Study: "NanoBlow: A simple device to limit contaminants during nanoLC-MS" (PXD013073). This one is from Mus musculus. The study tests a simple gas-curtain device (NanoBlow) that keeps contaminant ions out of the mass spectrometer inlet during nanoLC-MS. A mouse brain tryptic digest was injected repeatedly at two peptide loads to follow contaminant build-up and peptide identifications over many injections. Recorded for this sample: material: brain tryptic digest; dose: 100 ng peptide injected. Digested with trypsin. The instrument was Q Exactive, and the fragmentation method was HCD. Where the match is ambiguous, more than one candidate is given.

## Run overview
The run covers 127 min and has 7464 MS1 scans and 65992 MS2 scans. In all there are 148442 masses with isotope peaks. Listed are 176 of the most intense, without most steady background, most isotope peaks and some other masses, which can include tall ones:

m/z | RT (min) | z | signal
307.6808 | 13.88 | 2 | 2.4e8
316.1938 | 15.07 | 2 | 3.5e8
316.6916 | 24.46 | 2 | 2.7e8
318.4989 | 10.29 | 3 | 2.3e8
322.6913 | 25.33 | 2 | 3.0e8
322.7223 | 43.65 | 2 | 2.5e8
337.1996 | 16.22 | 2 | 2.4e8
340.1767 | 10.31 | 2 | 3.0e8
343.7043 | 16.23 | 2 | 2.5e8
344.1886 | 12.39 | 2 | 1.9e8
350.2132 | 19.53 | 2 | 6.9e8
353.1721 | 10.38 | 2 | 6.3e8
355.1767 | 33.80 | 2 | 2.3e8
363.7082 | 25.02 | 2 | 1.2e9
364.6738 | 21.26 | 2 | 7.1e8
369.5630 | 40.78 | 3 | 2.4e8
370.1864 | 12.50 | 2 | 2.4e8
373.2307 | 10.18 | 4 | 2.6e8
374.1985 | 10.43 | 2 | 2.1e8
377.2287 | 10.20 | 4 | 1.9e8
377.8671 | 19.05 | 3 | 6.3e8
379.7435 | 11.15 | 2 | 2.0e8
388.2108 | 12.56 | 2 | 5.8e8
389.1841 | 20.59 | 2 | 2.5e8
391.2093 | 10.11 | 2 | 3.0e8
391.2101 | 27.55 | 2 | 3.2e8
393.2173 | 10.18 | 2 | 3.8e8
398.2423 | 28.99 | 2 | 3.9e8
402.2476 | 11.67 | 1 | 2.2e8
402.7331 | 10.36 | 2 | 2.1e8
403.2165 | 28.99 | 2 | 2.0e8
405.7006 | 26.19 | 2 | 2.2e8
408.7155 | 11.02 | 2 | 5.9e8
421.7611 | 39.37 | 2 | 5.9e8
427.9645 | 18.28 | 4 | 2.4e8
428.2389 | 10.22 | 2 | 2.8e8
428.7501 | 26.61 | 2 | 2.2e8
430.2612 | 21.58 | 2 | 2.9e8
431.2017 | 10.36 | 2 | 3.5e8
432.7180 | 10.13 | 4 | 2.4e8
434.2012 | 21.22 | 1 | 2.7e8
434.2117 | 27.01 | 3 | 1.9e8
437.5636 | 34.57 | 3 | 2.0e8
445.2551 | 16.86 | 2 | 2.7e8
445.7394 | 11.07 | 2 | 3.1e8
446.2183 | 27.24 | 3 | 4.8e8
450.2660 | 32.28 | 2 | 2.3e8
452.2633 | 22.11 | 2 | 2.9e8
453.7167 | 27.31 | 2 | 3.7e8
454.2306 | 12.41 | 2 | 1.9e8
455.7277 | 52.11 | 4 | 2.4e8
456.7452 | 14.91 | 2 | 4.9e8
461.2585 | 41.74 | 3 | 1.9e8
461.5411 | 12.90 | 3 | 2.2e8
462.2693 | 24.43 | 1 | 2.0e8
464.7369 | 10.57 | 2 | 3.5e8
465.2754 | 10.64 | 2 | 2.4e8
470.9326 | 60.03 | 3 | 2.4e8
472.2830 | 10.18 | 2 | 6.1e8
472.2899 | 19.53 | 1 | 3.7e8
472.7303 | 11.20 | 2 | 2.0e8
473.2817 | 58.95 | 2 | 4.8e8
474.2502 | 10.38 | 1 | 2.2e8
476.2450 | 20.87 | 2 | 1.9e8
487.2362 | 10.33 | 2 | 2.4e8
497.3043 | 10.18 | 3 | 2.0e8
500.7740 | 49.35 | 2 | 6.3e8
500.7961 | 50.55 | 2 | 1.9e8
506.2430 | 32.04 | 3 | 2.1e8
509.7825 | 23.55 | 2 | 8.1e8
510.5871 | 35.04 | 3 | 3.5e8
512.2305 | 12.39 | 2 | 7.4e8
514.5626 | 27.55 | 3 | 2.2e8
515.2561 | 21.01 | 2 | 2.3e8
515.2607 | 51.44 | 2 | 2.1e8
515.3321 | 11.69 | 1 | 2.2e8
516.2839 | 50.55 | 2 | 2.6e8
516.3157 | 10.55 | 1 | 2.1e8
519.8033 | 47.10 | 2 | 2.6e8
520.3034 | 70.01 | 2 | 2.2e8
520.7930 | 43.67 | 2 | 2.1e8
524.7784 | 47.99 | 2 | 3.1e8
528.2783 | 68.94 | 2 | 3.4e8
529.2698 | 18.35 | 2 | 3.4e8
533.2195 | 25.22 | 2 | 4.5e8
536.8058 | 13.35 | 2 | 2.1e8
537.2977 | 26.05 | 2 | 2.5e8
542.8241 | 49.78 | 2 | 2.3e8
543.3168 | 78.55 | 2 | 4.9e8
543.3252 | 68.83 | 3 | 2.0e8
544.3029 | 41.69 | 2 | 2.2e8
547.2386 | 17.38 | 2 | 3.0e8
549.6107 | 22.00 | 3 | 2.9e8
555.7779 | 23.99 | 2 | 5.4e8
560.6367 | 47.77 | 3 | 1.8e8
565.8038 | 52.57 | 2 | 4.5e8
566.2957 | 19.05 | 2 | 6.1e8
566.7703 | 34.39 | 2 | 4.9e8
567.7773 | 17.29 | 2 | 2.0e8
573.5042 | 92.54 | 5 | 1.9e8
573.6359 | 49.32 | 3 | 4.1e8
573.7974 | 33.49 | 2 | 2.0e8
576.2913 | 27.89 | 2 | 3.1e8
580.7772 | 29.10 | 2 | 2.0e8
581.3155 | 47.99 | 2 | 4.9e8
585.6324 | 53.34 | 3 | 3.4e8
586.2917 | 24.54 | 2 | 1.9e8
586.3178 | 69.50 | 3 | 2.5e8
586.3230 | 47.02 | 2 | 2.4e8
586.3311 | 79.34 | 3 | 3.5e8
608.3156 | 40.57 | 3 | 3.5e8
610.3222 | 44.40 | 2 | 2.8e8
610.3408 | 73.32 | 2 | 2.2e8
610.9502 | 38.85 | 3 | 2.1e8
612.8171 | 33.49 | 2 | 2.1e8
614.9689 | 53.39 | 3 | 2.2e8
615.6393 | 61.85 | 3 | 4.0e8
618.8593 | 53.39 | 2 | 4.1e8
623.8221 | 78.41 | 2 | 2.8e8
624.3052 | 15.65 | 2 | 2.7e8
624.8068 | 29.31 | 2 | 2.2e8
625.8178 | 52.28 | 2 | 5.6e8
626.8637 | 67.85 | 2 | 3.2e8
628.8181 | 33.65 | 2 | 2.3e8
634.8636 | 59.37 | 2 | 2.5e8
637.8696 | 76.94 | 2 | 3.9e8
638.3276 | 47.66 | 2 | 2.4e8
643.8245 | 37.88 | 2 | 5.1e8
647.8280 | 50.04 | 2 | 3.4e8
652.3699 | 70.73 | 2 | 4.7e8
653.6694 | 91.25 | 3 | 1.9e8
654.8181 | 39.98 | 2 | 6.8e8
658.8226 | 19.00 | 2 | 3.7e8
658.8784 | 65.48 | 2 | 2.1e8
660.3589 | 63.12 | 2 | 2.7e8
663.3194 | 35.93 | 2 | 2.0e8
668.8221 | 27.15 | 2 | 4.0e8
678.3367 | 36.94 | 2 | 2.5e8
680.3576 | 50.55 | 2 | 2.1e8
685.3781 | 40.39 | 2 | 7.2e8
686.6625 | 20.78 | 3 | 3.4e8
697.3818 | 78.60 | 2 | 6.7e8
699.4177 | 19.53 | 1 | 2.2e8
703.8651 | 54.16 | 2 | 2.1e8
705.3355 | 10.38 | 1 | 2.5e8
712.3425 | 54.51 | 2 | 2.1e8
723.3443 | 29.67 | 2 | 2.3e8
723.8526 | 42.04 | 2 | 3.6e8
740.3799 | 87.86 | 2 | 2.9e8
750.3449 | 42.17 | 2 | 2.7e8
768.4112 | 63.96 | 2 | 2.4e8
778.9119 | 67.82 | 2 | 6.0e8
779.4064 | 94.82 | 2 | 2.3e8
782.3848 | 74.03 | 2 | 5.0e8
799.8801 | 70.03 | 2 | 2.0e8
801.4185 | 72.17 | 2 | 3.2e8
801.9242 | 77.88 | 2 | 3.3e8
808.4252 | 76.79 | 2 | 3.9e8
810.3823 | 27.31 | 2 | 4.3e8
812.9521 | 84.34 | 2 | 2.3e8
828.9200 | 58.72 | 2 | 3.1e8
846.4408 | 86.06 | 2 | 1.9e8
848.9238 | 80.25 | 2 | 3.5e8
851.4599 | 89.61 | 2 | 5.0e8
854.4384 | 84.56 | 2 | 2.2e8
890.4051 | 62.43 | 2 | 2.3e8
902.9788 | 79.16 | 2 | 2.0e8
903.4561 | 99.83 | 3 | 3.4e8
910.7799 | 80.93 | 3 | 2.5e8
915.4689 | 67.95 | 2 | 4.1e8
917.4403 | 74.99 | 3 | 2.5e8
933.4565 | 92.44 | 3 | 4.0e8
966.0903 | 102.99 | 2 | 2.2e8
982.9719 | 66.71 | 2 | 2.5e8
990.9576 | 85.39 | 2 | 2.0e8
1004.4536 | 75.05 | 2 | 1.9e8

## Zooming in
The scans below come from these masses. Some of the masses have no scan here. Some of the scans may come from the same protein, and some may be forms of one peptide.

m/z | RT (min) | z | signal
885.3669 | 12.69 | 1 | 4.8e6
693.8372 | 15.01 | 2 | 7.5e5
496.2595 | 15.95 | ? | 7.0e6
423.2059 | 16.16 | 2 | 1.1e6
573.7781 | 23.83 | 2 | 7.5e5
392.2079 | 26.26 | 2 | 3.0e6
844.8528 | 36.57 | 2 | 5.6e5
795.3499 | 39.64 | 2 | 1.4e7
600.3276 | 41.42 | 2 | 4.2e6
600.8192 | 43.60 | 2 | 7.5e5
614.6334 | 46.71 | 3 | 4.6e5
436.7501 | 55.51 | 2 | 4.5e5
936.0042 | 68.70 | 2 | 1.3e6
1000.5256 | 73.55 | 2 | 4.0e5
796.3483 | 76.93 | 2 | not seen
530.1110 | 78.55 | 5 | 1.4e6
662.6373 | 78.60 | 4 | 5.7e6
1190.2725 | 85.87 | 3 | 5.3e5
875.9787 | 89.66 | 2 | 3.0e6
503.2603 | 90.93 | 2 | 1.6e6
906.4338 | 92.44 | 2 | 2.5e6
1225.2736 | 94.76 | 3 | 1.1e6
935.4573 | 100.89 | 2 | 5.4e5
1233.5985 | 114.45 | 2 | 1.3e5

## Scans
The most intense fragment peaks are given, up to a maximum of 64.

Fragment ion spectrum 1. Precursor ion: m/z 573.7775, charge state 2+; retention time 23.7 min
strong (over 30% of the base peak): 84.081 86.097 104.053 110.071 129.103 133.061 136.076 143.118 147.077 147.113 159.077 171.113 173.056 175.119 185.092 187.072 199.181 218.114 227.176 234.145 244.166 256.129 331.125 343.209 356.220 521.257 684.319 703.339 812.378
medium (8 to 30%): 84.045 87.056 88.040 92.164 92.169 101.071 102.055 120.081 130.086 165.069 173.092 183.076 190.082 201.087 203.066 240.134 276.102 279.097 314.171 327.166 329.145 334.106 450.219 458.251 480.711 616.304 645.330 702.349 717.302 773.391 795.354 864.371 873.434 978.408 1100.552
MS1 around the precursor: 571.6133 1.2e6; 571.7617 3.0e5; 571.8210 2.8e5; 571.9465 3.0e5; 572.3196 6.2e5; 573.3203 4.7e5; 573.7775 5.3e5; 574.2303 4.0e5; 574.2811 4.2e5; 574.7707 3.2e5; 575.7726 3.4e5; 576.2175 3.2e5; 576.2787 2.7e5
Ions assigned:
ion	m/z
y1 +R	175.119
y3 +AP	343.209
y6 +SAD	616.304
y7 +S	703.339
y9 +GI	873.434
b2 +SD	203.066
b4 +AG	331.125
y11-H2O++	521.257
imm(L/I)	86.097
imm(D)	88.040
Match: SDAGISSADAPR
Est. probability: 99%
Source protein: Leucine-rich repeat and immunoglobulin-like domain-containing nogo receptor-interacting protein 1 (Lingo1, Q9D1T0)

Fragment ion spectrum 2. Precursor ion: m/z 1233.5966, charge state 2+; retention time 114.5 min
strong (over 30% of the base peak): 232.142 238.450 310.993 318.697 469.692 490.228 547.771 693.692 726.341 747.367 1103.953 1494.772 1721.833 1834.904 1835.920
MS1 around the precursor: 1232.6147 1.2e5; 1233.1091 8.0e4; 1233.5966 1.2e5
Ions assigned:
ion	m/z
y2 +GR	232.142
y4 +EQ(deam)	490.228
y7 +TGV	747.367
y16	1721.833
Match: NAADM(ox)ILLDDNFASIVTGVEQ(deam)GR
Est. probability: 60%
Source protein: Potassium-transporting ATPase alpha chain 1 (Atp4a, Q64436), if the peptide is right

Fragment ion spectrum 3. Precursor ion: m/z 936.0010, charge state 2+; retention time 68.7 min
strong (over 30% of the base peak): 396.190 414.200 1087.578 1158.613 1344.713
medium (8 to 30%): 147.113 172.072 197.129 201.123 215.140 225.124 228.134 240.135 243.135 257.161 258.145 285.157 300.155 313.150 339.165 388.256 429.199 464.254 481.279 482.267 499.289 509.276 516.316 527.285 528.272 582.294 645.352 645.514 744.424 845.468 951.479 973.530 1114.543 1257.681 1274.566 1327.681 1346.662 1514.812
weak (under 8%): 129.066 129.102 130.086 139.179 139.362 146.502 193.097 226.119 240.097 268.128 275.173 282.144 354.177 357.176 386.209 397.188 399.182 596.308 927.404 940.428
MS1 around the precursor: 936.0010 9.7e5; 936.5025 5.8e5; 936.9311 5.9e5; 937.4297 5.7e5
Ions assigned:
ion	m/z
y1 +K	147.113
y2 +Q	275.173
y3 +L	388.256
y4 +Q	516.316
y5 +E	645.352
y6 +V	744.424
y7 +T	845.468
y8 +Q	973.530
y9 +N	1087.578
y10 +A	1158.613
y11 +V	1257.681
y12 +S	1344.713
y14 +GI	1514.812
b2 +EI	243.135
b3 +N	357.176
b4 +G	414.200
b5 +I	527.285
y1-H2O	129.102
y1-NH3	130.086
y2-H2O	257.161
y2-NH3	258.145
y4-NH3	499.289
y12-NH3	1327.681
b2-H2O	225.124
b3-H2O	339.165
b4-H2O	396.190
b5-H2O	509.276
b6-H2O	596.308
a2	215.140
int. NG	172.072
int. IS	201.123
int. IN	228.134
int. ING	285.157
Match: EINGISVANQTVEQLQK
Est. probability: 99%
Source protein: Peripheral plasma membrane protein CASK (Cask, O70589)
Further peaks fit a co-eluting peptide: ADIEVAC(cam)YGYEGIDAVK/2 at m/z 936.94, with b3 300.155, b4 429.199, y9 951.479, y10 1114.543, y11 1274.566

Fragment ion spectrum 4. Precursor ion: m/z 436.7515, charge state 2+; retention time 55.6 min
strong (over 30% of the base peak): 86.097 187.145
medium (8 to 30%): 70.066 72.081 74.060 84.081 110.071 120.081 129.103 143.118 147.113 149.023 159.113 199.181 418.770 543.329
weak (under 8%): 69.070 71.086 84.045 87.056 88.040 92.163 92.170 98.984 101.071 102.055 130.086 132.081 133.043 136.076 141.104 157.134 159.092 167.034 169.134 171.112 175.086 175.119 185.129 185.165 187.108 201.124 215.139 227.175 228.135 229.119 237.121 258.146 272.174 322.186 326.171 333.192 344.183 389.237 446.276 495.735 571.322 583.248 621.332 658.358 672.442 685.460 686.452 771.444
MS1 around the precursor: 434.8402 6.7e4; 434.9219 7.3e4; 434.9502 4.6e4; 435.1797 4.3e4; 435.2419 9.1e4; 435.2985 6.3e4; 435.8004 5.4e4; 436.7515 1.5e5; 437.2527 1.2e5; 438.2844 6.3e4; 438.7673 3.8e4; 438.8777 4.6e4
Ions assigned:
ion	m/z
y1 +K	147.113
y2 +W	333.192
y3 +L	446.276
y4 +P	543.329
y5 +D	658.358
y6 +L	771.444
b2 +TL	215.139
y1-H2O	129.103
y1-NH3	130.086
a1	74.060
a2	187.145
int. LD-CO	201.124
int. LD	229.119
int. LDP	326.171
imm(P)	70.066
imm(K-NH3)	84.081
imm(L/I)	86.097
imm(D)	88.040
imm(W)	159.092
Match: TLDPLWK
Est. probability: 99%
Source protein: Serine/threonine-protein kinase MRCK beta (Cdc42bpb, Q7TT50)

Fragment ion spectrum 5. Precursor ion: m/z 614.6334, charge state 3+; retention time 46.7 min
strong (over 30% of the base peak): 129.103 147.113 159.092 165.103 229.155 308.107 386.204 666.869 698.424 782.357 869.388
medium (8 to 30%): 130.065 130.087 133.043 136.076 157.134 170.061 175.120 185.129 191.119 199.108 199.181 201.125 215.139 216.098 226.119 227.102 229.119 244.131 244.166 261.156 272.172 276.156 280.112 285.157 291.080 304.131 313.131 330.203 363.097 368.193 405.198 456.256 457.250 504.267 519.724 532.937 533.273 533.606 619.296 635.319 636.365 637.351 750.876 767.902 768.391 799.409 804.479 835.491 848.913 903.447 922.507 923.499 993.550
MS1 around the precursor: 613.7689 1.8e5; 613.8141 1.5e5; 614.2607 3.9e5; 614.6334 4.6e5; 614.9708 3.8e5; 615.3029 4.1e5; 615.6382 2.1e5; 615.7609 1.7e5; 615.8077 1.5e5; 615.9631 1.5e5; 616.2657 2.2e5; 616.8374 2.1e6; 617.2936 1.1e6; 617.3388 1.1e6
Ions assigned:
ion	m/z
y1 +K	147.113
y2 +N	261.156
y6	698.424
y8 +SH	922.507
y9 +A	993.550
y12++ +PEL	666.869
y14++ +SD	767.902
b2 +FC(cam)	308.107
y1-H2O	129.103
y1-NH3	130.087
y2-NH3	244.131
a2	280.112
int. C(cam)SD	363.097
int. PELASH	635.319
imm(C(cam))	133.043
Match: FC(cam)SDPELASHPQVLNK
Est. probability: 99%
Source protein: Neurochondrin (Ncdn, Q9Z0E0)

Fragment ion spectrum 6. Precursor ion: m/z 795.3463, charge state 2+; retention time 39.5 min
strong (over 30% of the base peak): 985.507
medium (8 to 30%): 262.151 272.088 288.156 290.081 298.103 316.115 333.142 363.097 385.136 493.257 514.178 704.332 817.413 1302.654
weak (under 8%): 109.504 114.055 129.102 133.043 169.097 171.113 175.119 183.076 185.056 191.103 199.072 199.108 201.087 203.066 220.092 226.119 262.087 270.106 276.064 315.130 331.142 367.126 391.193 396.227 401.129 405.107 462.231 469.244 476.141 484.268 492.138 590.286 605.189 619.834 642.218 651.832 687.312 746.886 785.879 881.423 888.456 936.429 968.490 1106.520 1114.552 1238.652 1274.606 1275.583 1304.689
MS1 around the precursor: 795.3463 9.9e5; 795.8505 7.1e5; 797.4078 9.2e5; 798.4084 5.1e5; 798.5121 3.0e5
Ions assigned:
ion	m/z
y1 +R	175.119
y2 +S	262.151
y3 +E	391.193
y4 +A	462.231
y5 +Q	590.286
y6 +N	704.332
y7 +L	817.413
y8 +A	888.456
y9 +P	985.507
y9++	493.257
y10 +E	1114.552
b1 +(ac)-A	114.055
b2 +S	201.087
b3 +D	316.115
b4 +C(cam)	476.141
b5 +E	605.189
y6-NH3	687.312
y9-NH3	968.490
b2-H2O	183.076
b3-H2O	298.103
int. PA	169.097
int. SD-H2O	185.056
int. SD	203.066
int. C(cam)E-CO	262.087
int. DC(cam)	276.064
int. C(cam)E	290.081
int. SDC(cam)	363.097
int. PALN	396.227
int. DC(cam)E	405.107
int. SDC(cam)E	492.138
imm(C(cam))	133.043
Match: (ac)-ASDC(cam)EPALNQAESR
Est. probability: 99%
Source protein: Neurochondrin (Ncdn, Q9Z0E0)

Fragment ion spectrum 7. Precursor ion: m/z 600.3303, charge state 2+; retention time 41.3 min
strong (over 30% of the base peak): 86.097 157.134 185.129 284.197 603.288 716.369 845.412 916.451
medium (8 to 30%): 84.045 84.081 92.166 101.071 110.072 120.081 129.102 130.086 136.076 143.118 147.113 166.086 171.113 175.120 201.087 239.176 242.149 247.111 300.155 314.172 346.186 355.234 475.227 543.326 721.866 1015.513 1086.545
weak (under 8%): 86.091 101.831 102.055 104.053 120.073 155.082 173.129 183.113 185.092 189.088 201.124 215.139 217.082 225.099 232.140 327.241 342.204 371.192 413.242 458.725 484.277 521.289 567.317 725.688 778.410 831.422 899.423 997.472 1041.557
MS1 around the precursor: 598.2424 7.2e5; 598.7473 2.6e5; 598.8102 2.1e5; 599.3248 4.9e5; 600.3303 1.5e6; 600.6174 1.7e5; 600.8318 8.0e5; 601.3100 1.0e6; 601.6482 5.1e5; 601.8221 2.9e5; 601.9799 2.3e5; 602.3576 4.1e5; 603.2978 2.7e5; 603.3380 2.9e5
Ions assigned:
ion	m/z
y1 +R	175.120
y2 +G	232.140
y3 +N	346.186
y4 +E	475.227
y5 +Q	603.288
y6 +L	716.369
y7 +E	845.412
y8 +A	916.451
y8++	458.725
y9 +V	1015.513
y10 +A	1086.545
b2 +LA	185.129
b3 +V	284.197
b4 +A	355.234
b5 +E	484.277
y8-NH3	899.423
a2	157.134
a4	327.241
int. AV-CO	143.118
int. AV	171.113
int. AE	201.087
int. LQ	242.149
int. VAE	300.155
int. AEL	314.172
int. ELQ	371.192
int. VAEL	413.242
imm(E-H2O)	84.045
imm(L/I)	86.097
imm(Q)	101.071
imm(E)	102.055
Match: LAVAELQENGR
Est. probability: 99%
Source protein: Glucose 1,6-bisphosphate synthase (Pgm2l1, Q8CAA7)

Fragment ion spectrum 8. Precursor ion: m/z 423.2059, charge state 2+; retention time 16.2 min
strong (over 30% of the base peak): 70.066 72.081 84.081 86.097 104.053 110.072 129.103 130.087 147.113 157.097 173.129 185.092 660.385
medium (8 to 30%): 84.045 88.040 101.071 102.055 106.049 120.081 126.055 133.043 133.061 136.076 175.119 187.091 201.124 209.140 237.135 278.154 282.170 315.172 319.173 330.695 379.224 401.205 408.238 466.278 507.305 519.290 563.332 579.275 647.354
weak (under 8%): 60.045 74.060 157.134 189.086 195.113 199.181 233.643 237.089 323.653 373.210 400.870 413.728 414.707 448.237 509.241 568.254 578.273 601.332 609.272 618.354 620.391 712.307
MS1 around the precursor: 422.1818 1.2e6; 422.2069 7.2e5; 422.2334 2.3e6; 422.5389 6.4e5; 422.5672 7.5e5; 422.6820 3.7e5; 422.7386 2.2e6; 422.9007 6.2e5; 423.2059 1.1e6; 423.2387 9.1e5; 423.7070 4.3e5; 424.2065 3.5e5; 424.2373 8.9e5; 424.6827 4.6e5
Ions assigned:
ion	m/z
y1 +K	147.113
y2 +M	278.154
y5 +AME	609.272
b2 +HV	237.135
b5 +AME	568.254
y1-H2O	129.103
y1-NH3	130.087
a2	209.140
imm(V)	72.081
imm(E-H2O)	84.045
imm(K-NH3)	84.081
imm(E)	102.055
imm(M)	104.053
imm(H)	110.072
Match: HVAMEMK
Est. probability: 90%
Source protein: Adenylate cyclase type 5 (Adcy5, P84309) (or a close relative)

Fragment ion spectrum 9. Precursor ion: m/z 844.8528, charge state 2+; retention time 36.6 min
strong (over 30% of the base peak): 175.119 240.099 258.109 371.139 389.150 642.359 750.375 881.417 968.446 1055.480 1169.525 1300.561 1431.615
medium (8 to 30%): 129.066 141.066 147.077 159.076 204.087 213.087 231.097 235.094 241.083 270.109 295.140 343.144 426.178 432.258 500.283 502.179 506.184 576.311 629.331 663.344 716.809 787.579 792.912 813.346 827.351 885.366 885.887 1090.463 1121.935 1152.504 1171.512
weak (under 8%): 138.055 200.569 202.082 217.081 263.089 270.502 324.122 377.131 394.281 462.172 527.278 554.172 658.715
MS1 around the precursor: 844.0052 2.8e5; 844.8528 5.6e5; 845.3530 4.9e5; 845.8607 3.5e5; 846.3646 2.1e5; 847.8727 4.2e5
Ions assigned:
ion	m/z
y1 +R	175.119
y4 +GSL	432.258
y6 +GS	576.311
y7 +S	663.344
y8 +S	750.375
y9 +M	881.417
y10 +S	968.446
y11 +S	1055.480
y12 +N	1169.525
y13 +M	1300.561
y14 +M	1431.615
b2 +EQ	258.109
b3 +M	389.150
y12-NH3	1152.504
b2-H2O	240.099
b2-NH3	241.083
b3-H2O	371.139
b4-H2O	502.179
int. NS	202.082
int. MM-CO	235.094
int. MM	263.089
int. MMN	377.131
Match: EQMMNSSMSSGSGSLR
Est. probability: 99%
Source protein: Disks large homolog 3 (Dlg3, P70175)

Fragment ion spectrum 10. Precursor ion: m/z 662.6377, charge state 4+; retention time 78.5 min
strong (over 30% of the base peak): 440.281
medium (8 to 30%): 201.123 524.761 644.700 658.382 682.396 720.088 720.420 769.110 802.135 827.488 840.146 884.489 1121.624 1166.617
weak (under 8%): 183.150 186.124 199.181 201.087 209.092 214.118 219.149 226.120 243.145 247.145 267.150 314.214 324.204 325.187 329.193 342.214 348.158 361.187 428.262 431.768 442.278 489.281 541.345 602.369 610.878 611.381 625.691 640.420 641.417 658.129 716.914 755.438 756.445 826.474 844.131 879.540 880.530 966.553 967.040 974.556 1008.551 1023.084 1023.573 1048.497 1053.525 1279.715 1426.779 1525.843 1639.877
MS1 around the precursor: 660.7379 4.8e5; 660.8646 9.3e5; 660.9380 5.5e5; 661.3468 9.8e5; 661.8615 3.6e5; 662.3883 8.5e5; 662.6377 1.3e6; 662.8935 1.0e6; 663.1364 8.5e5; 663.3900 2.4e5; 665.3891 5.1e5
Ions assigned:
ion	m/z
y3 +PGR	329.193
y8++	440.281
y11++ +IID	610.878
y13++ +PD	716.914
y17+++	625.691
y18++ +G	966.553
y18+++	644.700
y19++ +I	1023.084
y19+++	682.396
y20+++ +I	720.088
y21+++ +F	769.110
y22+++ +V	802.135
y23+++ +N	840.146
b2 +KN	243.145
b3 +V	342.214
b4 +F	489.281
b5 +I	602.369
b13	1426.779
b16++ +IID	884.489
y8-NH3++	431.768
b2-NH3	226.120
b3-H2O	324.204
b3-NH3	325.187
b7-NH3	755.438
b8-NH3	826.474
parent-NH3++++	658.129
int. NV-CO	186.124
int. NV	214.118
int. VF-CO	219.149
int. VF	247.145
int. NVF	361.187
y11++ isotope	611.381
parent-NH3++++ isotope	658.382
y20+++ isotope	720.420
b7-NH3 isotope	756.445
Match: KNVFIIGATNRPDIIDPAILRPGR selected as M+1
Est. probability: 90%
Source protein: Transitional endoplasmic reticulum ATPase (Vcp, Q01853)

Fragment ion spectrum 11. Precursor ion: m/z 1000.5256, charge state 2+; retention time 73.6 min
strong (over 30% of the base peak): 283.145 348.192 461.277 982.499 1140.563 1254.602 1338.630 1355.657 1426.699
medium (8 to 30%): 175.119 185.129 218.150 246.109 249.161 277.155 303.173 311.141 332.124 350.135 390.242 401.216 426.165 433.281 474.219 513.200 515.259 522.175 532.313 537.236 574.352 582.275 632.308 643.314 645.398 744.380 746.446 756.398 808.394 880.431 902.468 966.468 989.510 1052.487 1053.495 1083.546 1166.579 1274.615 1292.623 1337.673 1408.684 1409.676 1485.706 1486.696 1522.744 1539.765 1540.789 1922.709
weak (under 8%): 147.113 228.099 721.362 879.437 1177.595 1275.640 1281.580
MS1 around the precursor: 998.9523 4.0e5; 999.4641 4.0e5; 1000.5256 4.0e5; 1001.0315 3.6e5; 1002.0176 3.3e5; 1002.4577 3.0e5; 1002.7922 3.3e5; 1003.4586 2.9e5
Ions assigned:
ion	m/z
y1 +R	175.119
y3 +PE	401.216
y4 +N	515.259
y5 +Q	643.314
y6 +L	756.398
y8 +PE	982.499
y9 +T	1083.546
y10 +G	1140.563
y11 +N	1254.602
y12 +T	1355.657
y13 +A	1426.699
y14 +I	1539.765
b2 +AL	185.129
b3 +Y	348.192
b4 +L	461.277
b6 +IA	645.398
b7 +T	746.446
y12-NH3	1338.630
y13-H2O	1408.684
y13-NH3	1409.676
y14-NH3	1522.744
a4	433.281
int. LY-CO	249.161
int. LY	277.155
int. LYL	390.242
Match: ALYLIATNGTPELQNPER
Est. probability: 99%
Source protein: Serine/threonine-protein kinase PAK 3 (Pak3, Q61036)

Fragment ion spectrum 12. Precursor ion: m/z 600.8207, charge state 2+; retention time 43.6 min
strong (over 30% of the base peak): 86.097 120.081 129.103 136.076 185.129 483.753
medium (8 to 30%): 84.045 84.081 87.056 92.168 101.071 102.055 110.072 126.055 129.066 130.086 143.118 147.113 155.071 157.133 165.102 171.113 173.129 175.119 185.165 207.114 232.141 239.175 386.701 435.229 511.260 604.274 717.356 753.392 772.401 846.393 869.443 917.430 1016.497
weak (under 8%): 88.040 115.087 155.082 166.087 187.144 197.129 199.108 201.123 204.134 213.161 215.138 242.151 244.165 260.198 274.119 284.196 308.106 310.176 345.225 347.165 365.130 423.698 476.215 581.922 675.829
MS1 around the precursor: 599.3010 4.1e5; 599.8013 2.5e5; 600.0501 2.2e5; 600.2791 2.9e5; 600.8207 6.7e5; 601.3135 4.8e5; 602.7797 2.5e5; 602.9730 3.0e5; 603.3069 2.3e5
Relative to scan 7, the neutral mass is about 0.98 Da heavier. Shared peaks include that scan's b2, b3, y1 and y2. Shifted by that mass: scan 7's y3 to 347.165, y4 to 476.215, y5 to 604.274, y6 to 717.356, y7 to 846.393.
Ions assigned:
ion	m/z
y1 +R	175.119
y2 +G	232.141
y3 +N(deam)	347.165
y4 +E	476.215
y5 +Q	604.274
y6 +L	717.356
y7 +E	846.393
y7++	423.698
y8 +A	917.430
y9 +V	1016.497
b2 +LA	185.129
b3 +V	284.196
a2	157.133
int. AVA	242.151
imm(E-H2O)	84.045
imm(L/I)	86.097
imm(Q)	101.071
imm(E)	102.055
Match: LAVAELQEN(deam)GR
Est. probability: 98%
Source protein: Glucose 1,6-bisphosphate synthase (Pgm2l1, Q8CAA7)

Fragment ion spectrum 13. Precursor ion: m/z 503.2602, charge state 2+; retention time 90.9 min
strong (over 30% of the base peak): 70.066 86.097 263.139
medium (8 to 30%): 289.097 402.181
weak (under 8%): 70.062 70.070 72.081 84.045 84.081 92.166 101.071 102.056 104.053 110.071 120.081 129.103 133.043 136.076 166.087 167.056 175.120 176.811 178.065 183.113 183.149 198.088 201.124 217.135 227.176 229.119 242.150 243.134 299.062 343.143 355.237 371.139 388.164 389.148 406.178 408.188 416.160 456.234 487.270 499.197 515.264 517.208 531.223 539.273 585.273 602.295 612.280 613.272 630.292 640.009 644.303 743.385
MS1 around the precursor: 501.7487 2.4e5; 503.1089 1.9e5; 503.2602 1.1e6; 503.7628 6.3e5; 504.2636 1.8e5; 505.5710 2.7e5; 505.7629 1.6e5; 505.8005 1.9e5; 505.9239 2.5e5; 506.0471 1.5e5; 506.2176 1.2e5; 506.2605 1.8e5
Ions assigned:
ion	m/z
y1 +F	166.087
y2 +P	263.139
b2 +EV	229.119
b3 +C(cam)	389.148
b4 +Q	517.208
b5 +L	630.292
b3-H2O	371.139
b4-H2O	499.197
b5-H2O	612.280
b5-NH3	613.272
a1	102.056
a2	201.124
a5	602.295
int. LL	227.176
int. QL	242.150
int. C(cam)Q	289.097
int. QLL	355.237
int. VC(cam)Q	388.164
int. C(cam)QL	402.181
int. C(cam)QLL	515.264
imm(P)	70.066
imm(V)	72.081
imm(E-H2O)	84.045
imm(L/I)	86.097
imm(Q)	101.071
imm(F)	120.081
imm(C(cam))	133.043
Match: EVC(cam)QLLPF
Est. probability: 99%
Source protein: Neurochondrin (Ncdn, Q9Z0E0)

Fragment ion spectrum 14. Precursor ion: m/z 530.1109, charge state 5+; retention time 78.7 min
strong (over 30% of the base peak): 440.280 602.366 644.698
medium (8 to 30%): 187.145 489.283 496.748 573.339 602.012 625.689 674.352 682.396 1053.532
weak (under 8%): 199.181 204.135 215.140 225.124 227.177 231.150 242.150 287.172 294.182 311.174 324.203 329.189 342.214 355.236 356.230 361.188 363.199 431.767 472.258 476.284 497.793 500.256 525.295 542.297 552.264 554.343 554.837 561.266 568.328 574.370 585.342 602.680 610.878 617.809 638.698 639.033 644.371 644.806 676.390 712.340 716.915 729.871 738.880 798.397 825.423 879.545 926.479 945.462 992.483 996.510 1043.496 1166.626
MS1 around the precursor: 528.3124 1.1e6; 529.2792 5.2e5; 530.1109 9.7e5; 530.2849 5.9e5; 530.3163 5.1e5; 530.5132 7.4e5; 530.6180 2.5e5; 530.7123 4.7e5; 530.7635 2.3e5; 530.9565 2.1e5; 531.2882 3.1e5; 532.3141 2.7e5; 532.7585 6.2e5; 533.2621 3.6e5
Ions assigned:
ion	m/z
y3 +PGR	329.189
y8	879.545
y8++	440.280
y9++ +D	497.793
y10++ +I	554.343
y11++ +I	610.878
y13++ +PD	716.915
y15+++ +NR	568.328
y16+++ +T	602.012
y17+++ +A	625.689
y18+++ +G	644.698
y19+++ +I	682.396
b3 +KNV	342.214
b4 +F	489.283
b5 +I	602.366
y8-NH3++	431.767
b3-H2O	324.203
b4-NH3	472.258
b5-NH3	585.342
a5	574.370
int. II-CO	199.181
int. II	227.177
int. IGA	242.150
int. IIGA	355.236
int. NVF	361.188
Match: KNVFIIGATNRPDIIDPAILRPGR
Est. probability: 99%
Source protein: Transitional endoplasmic reticulum ATPase (Vcp, Q01853)

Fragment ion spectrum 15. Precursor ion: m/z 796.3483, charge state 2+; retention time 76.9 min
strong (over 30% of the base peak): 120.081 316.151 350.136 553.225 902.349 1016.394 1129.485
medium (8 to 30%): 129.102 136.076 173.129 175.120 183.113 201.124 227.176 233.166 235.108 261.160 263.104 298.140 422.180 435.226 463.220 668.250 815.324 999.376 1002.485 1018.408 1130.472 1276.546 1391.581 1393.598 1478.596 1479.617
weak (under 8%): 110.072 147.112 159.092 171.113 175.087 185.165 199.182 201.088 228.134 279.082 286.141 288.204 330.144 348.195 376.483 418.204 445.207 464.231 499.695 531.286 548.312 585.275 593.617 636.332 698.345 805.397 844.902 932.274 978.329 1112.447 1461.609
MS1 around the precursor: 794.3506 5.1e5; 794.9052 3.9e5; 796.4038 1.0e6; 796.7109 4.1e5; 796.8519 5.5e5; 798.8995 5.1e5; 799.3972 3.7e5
Ions assigned:
ion	m/z
y1 +R	175.120
y3 +SC(cam)	422.180
y4 +M	553.225
y5 +D	668.250
y6 +F	815.324
y7 +S	902.349
y8 +N	1016.394
y9 +L	1129.485
y10 +F	1276.546
y11 +D	1391.581
y12 +S	1478.596
b2 +IS	201.124
b3 +D	316.151
b4 +F	463.220
y8-NH3	999.376
y8-H2O++	499.695
y9-NH3	1112.447
b2-H2O	183.113
b3-H2O	298.140
b4-H2O	445.207
a2	173.129
a4	435.226
int. LN	228.134
int. FL-CO	233.166
int. SF	235.108
int. FL	261.160
int. DF	263.104
int. SDF	350.136
imm(F)	120.081
Match: ISDFLNSFDMSC(cam)R
Est. probability: 99%
Source protein: Protein BRICK1 (Brk1, Q91VR8)

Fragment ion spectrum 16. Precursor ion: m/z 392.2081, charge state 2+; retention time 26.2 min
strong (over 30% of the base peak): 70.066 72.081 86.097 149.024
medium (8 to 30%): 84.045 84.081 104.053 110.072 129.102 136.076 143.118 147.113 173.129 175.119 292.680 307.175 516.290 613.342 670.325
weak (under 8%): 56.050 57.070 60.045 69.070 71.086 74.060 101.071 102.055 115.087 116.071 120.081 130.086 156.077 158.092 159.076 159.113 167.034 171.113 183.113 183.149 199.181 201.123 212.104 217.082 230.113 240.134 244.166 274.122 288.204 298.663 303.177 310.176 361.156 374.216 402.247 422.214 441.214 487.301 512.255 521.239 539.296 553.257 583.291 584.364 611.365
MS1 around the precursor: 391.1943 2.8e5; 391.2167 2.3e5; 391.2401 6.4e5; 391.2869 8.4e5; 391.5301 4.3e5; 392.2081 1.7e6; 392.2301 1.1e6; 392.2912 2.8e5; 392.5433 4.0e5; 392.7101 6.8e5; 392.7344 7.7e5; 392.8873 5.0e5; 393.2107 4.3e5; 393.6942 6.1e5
Ions assigned:
ion	m/z
y1 +K	147.113
y2 +Y	310.176
y3 +M	441.214
y4 +A	512.255
y5 +A	583.291
y6 +S	670.325
b2 +IS	201.123
y1-H2O	129.102
y1-NH3	130.086
b2-H2O	183.113
a2	173.129
a3	244.166
int. SAA-H2O	212.104
int. SAA	230.113
int. AAM	274.122
int. SAAM	361.156
imm(S)	60.045
imm(K-NH3)	84.081
imm(L/I)	86.097
imm(M)	104.053
imm(Y)	136.076
Match: ISAAMYK
Est. probability: 99%
Source protein: Cytoplasmic FMR1-interacting protein 2 (Cyfip2, Q5SQX6)

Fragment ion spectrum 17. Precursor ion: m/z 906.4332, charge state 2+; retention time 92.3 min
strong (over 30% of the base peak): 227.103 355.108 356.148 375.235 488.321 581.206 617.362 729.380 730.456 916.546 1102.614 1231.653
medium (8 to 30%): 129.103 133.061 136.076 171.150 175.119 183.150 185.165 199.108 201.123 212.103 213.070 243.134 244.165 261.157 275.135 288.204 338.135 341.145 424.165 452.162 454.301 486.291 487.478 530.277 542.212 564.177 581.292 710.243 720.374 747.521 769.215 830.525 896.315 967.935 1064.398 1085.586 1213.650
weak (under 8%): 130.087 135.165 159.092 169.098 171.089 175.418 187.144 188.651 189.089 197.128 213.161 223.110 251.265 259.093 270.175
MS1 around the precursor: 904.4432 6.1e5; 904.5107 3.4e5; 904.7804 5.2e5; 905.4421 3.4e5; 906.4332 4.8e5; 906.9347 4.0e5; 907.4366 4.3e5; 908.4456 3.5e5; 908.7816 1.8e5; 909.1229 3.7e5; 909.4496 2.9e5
Ions assigned:
ion	m/z
y1 +R	175.119
y2 +L	288.204
y3 +S	375.235
y4 +L	488.321
y5 +E	617.362
y6 +L	730.456
y8 +SV	916.546
y10 +GE	1102.614
y11 +E	1231.653
y13++ +PE	729.380
b3 +C(cam)PN(-nh3)	355.108
b4 +P	452.162
b5 +E	581.206
b6 +E	710.243
b8 +GE	896.315
y10-NH3	1085.586
y11-H2O	1213.650
y13-H2O++	720.374
b5-NH3	564.177
b10-H2O	1064.398
a4	424.165
int. VL-CO	185.165
int. PE-CO	199.108
int. LS	201.123
int. VL	213.161
int. PE	227.103
int. LE	243.134
int. EE	259.093
int. PEE-H2O	338.135
int. PEE	356.148
int. PEEGE	542.212
Match: C(cam)PN(-nh3)PEEGESVLELSLR
Est. probability: 75%
Source protein: Glucose 1,6-bisphosphate synthase (Pgm2l1, Q8CAA7), if the peptide is right

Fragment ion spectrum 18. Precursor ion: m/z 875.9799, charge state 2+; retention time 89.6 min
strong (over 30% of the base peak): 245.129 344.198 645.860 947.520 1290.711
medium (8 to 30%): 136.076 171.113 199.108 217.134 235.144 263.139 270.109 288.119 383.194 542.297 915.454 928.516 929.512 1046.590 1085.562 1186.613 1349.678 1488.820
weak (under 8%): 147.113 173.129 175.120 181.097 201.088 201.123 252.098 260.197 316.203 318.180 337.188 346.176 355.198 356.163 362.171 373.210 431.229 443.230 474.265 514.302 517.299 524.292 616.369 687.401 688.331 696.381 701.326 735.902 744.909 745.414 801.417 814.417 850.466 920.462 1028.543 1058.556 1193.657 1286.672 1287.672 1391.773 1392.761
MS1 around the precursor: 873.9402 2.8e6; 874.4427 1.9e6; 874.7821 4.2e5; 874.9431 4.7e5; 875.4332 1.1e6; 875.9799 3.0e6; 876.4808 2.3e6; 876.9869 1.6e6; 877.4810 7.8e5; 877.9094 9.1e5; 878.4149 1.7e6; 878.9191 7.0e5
Ions assigned:
ion	m/z
y1 +K	147.113
y2 +L	260.197
y4 +QE	517.299
y5 +V	616.369
y6 +A	687.401
y7 +Y	850.466
y8 +P	947.520
y8++	474.265
y9 +V	1046.590
y10 +F	1193.657
y11 +P	1290.711
y11++	645.860
y12++ +T	696.381
y13 +P	1488.820
y13++	744.909
b2 +YV	263.139
y8-H2O	929.512
y13-H2O++	735.902
b2-H2O	245.129
b4-H2O	443.230
a2	235.144
int. AV	171.113
int. PT-H2O	181.097
int. PT	199.108
int. PFV	344.198
int. TPF	346.176
int. VPYA	431.229
int. PTPFV	542.297
int. PYAVQE	688.331
imm(Y)	136.076
y13++ isotope	745.414
Match: YVPTPFVPYAVQELK
Est. probability: 99%
Source protein: Glucose 1,6-bisphosphate synthase (Pgm2l1, Q8CAA7)
Further peaks fit a co-eluting peptide: EASIYTGITLSEYFR/2 at m/z 875.45, with y1 175.120, b2 201.088, b3 288.119, y5 701.326, y7 915.454, y8 1028.543, y9 1085.562, y10 1186.613, y11 1349.678

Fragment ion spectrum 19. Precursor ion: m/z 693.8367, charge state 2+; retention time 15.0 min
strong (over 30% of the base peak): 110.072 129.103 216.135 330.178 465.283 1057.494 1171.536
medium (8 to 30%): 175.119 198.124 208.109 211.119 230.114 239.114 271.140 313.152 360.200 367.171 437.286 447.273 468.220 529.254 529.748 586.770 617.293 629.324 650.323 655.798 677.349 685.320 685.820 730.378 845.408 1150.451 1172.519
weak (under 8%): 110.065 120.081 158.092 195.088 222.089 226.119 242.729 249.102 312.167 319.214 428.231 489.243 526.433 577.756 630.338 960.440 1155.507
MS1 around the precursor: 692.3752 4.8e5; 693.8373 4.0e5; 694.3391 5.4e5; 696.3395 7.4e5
Ions assigned:
ion	m/z
y1 +R	175.119
y3 +AN	360.200
y4 +E	489.243
y6 +LQ	730.378
y7 +D	845.408
y8 +D	960.440
y9 +P	1057.494
y9++	529.254
y10 +N	1171.536
y11++ +K	650.323
b2 +SK	216.135
b3 +N	330.178
y1-NH3	158.092
y10-NH3++	577.756
b2-H2O	198.124
b3-H2O	312.167
b3-NH3	313.152
parent-NH3++	685.320
parent-NH3++ isotope	685.820
Match: SKNPDDLQEANR
Est. probability: 99%
Source protein: ADP-ribosylation factor-binding protein GGA3 (Gga3, Q8BMI3)

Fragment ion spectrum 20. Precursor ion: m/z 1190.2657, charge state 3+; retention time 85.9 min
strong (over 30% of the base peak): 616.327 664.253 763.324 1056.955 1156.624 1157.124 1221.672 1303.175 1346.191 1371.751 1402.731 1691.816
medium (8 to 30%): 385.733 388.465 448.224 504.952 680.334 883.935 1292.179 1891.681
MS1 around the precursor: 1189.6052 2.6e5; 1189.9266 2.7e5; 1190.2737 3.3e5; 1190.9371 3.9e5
Ions assigned:
ion	m/z
y4	448.224
y20++	1156.624
y23++ +SYE	1346.191
y24++ +L	1402.731
b6	664.253
b7 +V	763.324
y20++ isotope	1157.124
Match: GGQEEYVLSYEPVNQQEVNYTRPVIILGPM(ox)K selected as M+2
Est. probability: 55%
Source protein: a variant or close relative of Disks large homolog 1 (Dlg1, Q811D0), if the peptide is right

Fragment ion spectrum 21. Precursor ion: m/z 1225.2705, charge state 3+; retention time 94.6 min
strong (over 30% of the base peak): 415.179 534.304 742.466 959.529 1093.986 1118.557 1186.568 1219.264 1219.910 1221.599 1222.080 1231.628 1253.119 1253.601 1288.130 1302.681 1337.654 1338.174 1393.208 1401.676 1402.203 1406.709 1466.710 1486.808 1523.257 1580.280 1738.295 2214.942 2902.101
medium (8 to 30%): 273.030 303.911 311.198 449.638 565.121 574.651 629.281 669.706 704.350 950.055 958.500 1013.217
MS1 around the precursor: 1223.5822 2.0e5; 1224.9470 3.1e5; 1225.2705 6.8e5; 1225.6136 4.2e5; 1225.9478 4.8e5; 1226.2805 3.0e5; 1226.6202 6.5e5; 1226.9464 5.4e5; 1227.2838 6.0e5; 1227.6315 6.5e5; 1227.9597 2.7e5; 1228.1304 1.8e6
Ions assigned:
ion	m/z
y7	742.466
y10 +C(cam)SE	1118.557
y11 +L	1231.628
y12 +A	1302.681
y14 +LA	1486.808
y25++	1288.130
y26++ +V	1337.654
y27++ +Q(deam)	1402.203
y28++ +E	1466.710
y29++ +L	1523.257
b4	415.179
b6 +VD	629.281
b23++	1186.568
b24++ +A	1222.080
y27-H2O++	1393.208
parent-H2O+++	1219.264
Match: LADDVDLEQ(deam)VANETHGHVGADLAALC(cam)SEAALQAIR
Est. probability: 60%
Lower-ranked matches: LADDVDLEQVAN(deam)ETHGHVGADLAALC(cam)SEAALQAIR 20%; LADDVDLEQVANETHGHVGADLAALC(cam)SEAALQAIR selected as M+1 5%
Source protein: Transitional endoplasmic reticulum ATPase (Vcp, Q01853)

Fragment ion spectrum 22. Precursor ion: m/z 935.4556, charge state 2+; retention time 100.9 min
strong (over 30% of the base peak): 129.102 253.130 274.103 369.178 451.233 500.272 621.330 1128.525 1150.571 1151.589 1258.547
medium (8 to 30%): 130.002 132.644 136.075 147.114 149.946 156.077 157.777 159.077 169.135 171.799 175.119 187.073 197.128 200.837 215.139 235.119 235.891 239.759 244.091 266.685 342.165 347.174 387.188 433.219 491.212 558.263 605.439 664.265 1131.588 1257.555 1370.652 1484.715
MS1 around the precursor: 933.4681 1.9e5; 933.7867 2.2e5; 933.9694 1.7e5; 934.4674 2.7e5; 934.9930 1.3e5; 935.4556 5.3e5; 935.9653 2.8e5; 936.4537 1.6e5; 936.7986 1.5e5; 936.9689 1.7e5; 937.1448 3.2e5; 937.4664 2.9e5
Ions assigned:
ion	m/z
y1 +H	156.077
y2 +P	253.130
y4 +PT	451.233
y6 +GL	621.330
y10	1128.525
y11 +E	1257.555
y12 +L	1370.652
b3 +GDT	274.103
b4 +L	387.188
b5 +L	500.272
y2-H2O	235.119
y4-H2O	433.219
b4-H2O	369.178
int. EG-CO	159.077
int. EG	187.073
int. TL-H2O	197.128
int. TL	215.139
Match: GDTLLLEC(cam)FAEGLPTPH
Est. probability: 99%
Source protein: Neural cell adhesion molecule L1-like protein (Chl1, P70232)

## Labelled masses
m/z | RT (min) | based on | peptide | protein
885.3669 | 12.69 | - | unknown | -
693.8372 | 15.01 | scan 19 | SKNPDDLQEANR | Gga3
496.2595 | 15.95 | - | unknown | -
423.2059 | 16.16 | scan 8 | HVAMEMK | Adcy5 (or a close relative)
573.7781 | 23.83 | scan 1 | SDAGISSADAPR | Lingo1
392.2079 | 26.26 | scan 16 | ISAAMYK | Cyfip2
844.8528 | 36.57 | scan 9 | EQMMNSSMSSGSGSLR | Dlg3
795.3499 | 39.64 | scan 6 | (ac)-ASDC(cam)EPALNQAESR | Ncdn
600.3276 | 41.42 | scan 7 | LAVAELQENGR | Pgm2l1
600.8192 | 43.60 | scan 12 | LAVAELQEN(deam)GR | Pgm2l1
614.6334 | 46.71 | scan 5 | FC(cam)SDPELASHPQVLNK | Ncdn
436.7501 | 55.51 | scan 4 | TLDPLWK | Cdc42bpb
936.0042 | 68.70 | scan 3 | EINGISVANQTVEQLQK | Cask
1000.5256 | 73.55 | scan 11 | ALYLIATNGTPELQNPER | Pak3
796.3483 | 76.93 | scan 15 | ISDFLNSFDMSC(cam)R | Brk1
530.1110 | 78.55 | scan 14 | KNVFIIGATNRPDIIDPAILRPGR | Vcp
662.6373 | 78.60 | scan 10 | KNVFIIGATNRPDIIDPAILRPGR selected as M+1 | Vcp
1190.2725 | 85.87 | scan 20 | GGQEEYVLSYEPVNQQEVNYTRPVIILGPM(ox)K selected as M+2 (uncertain) | a variant or close relative of Dlg1, if the peptide is right
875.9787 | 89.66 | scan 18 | YVPTPFVPYAVQELK | Pgm2l1
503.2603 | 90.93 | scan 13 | EVC(cam)QLLPF | Ncdn
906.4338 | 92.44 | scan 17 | C(cam)PN(-nh3)PEEGESVLELSLR (uncertain) | Pgm2l1, if the peptide is right
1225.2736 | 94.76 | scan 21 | LADDVDLEQ(deam)VANETHGHVGADLAALC(cam)SEAALQAIR (modification uncertain) | Vcp
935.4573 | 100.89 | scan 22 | GDTLLLEC(cam)FAEGLPTPH | Chl1
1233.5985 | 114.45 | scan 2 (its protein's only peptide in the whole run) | NAADM(ox)ILLDDNFASIVTGVEQ(deam)GR (uncertain) | Atp4a, if the peptide is right (rests on one peptide)

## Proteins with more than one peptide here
- Scans 5, 6 and 13: 3 peptides of Neurochondrin (Ncdn, Q9Z0E0). These scans cover residues 19-32, 114-129 and 413-420 of its 729 residues.
- Scans 7, 12 and 18: 2 peptides of Glucose 1,6-bisphosphate synthase (Pgm2l1, Q8CAA7). These scans cover residues 151-165 and 338-348 of its 621 residues. Scan 17 may belong here too.
- Scans 10, 14 and 21: 2 peptides of Transitional endoplasmic reticulum ATPase (Vcp, Q01853). These scans cover residues 390-424 and 615-638 of its 806 residues.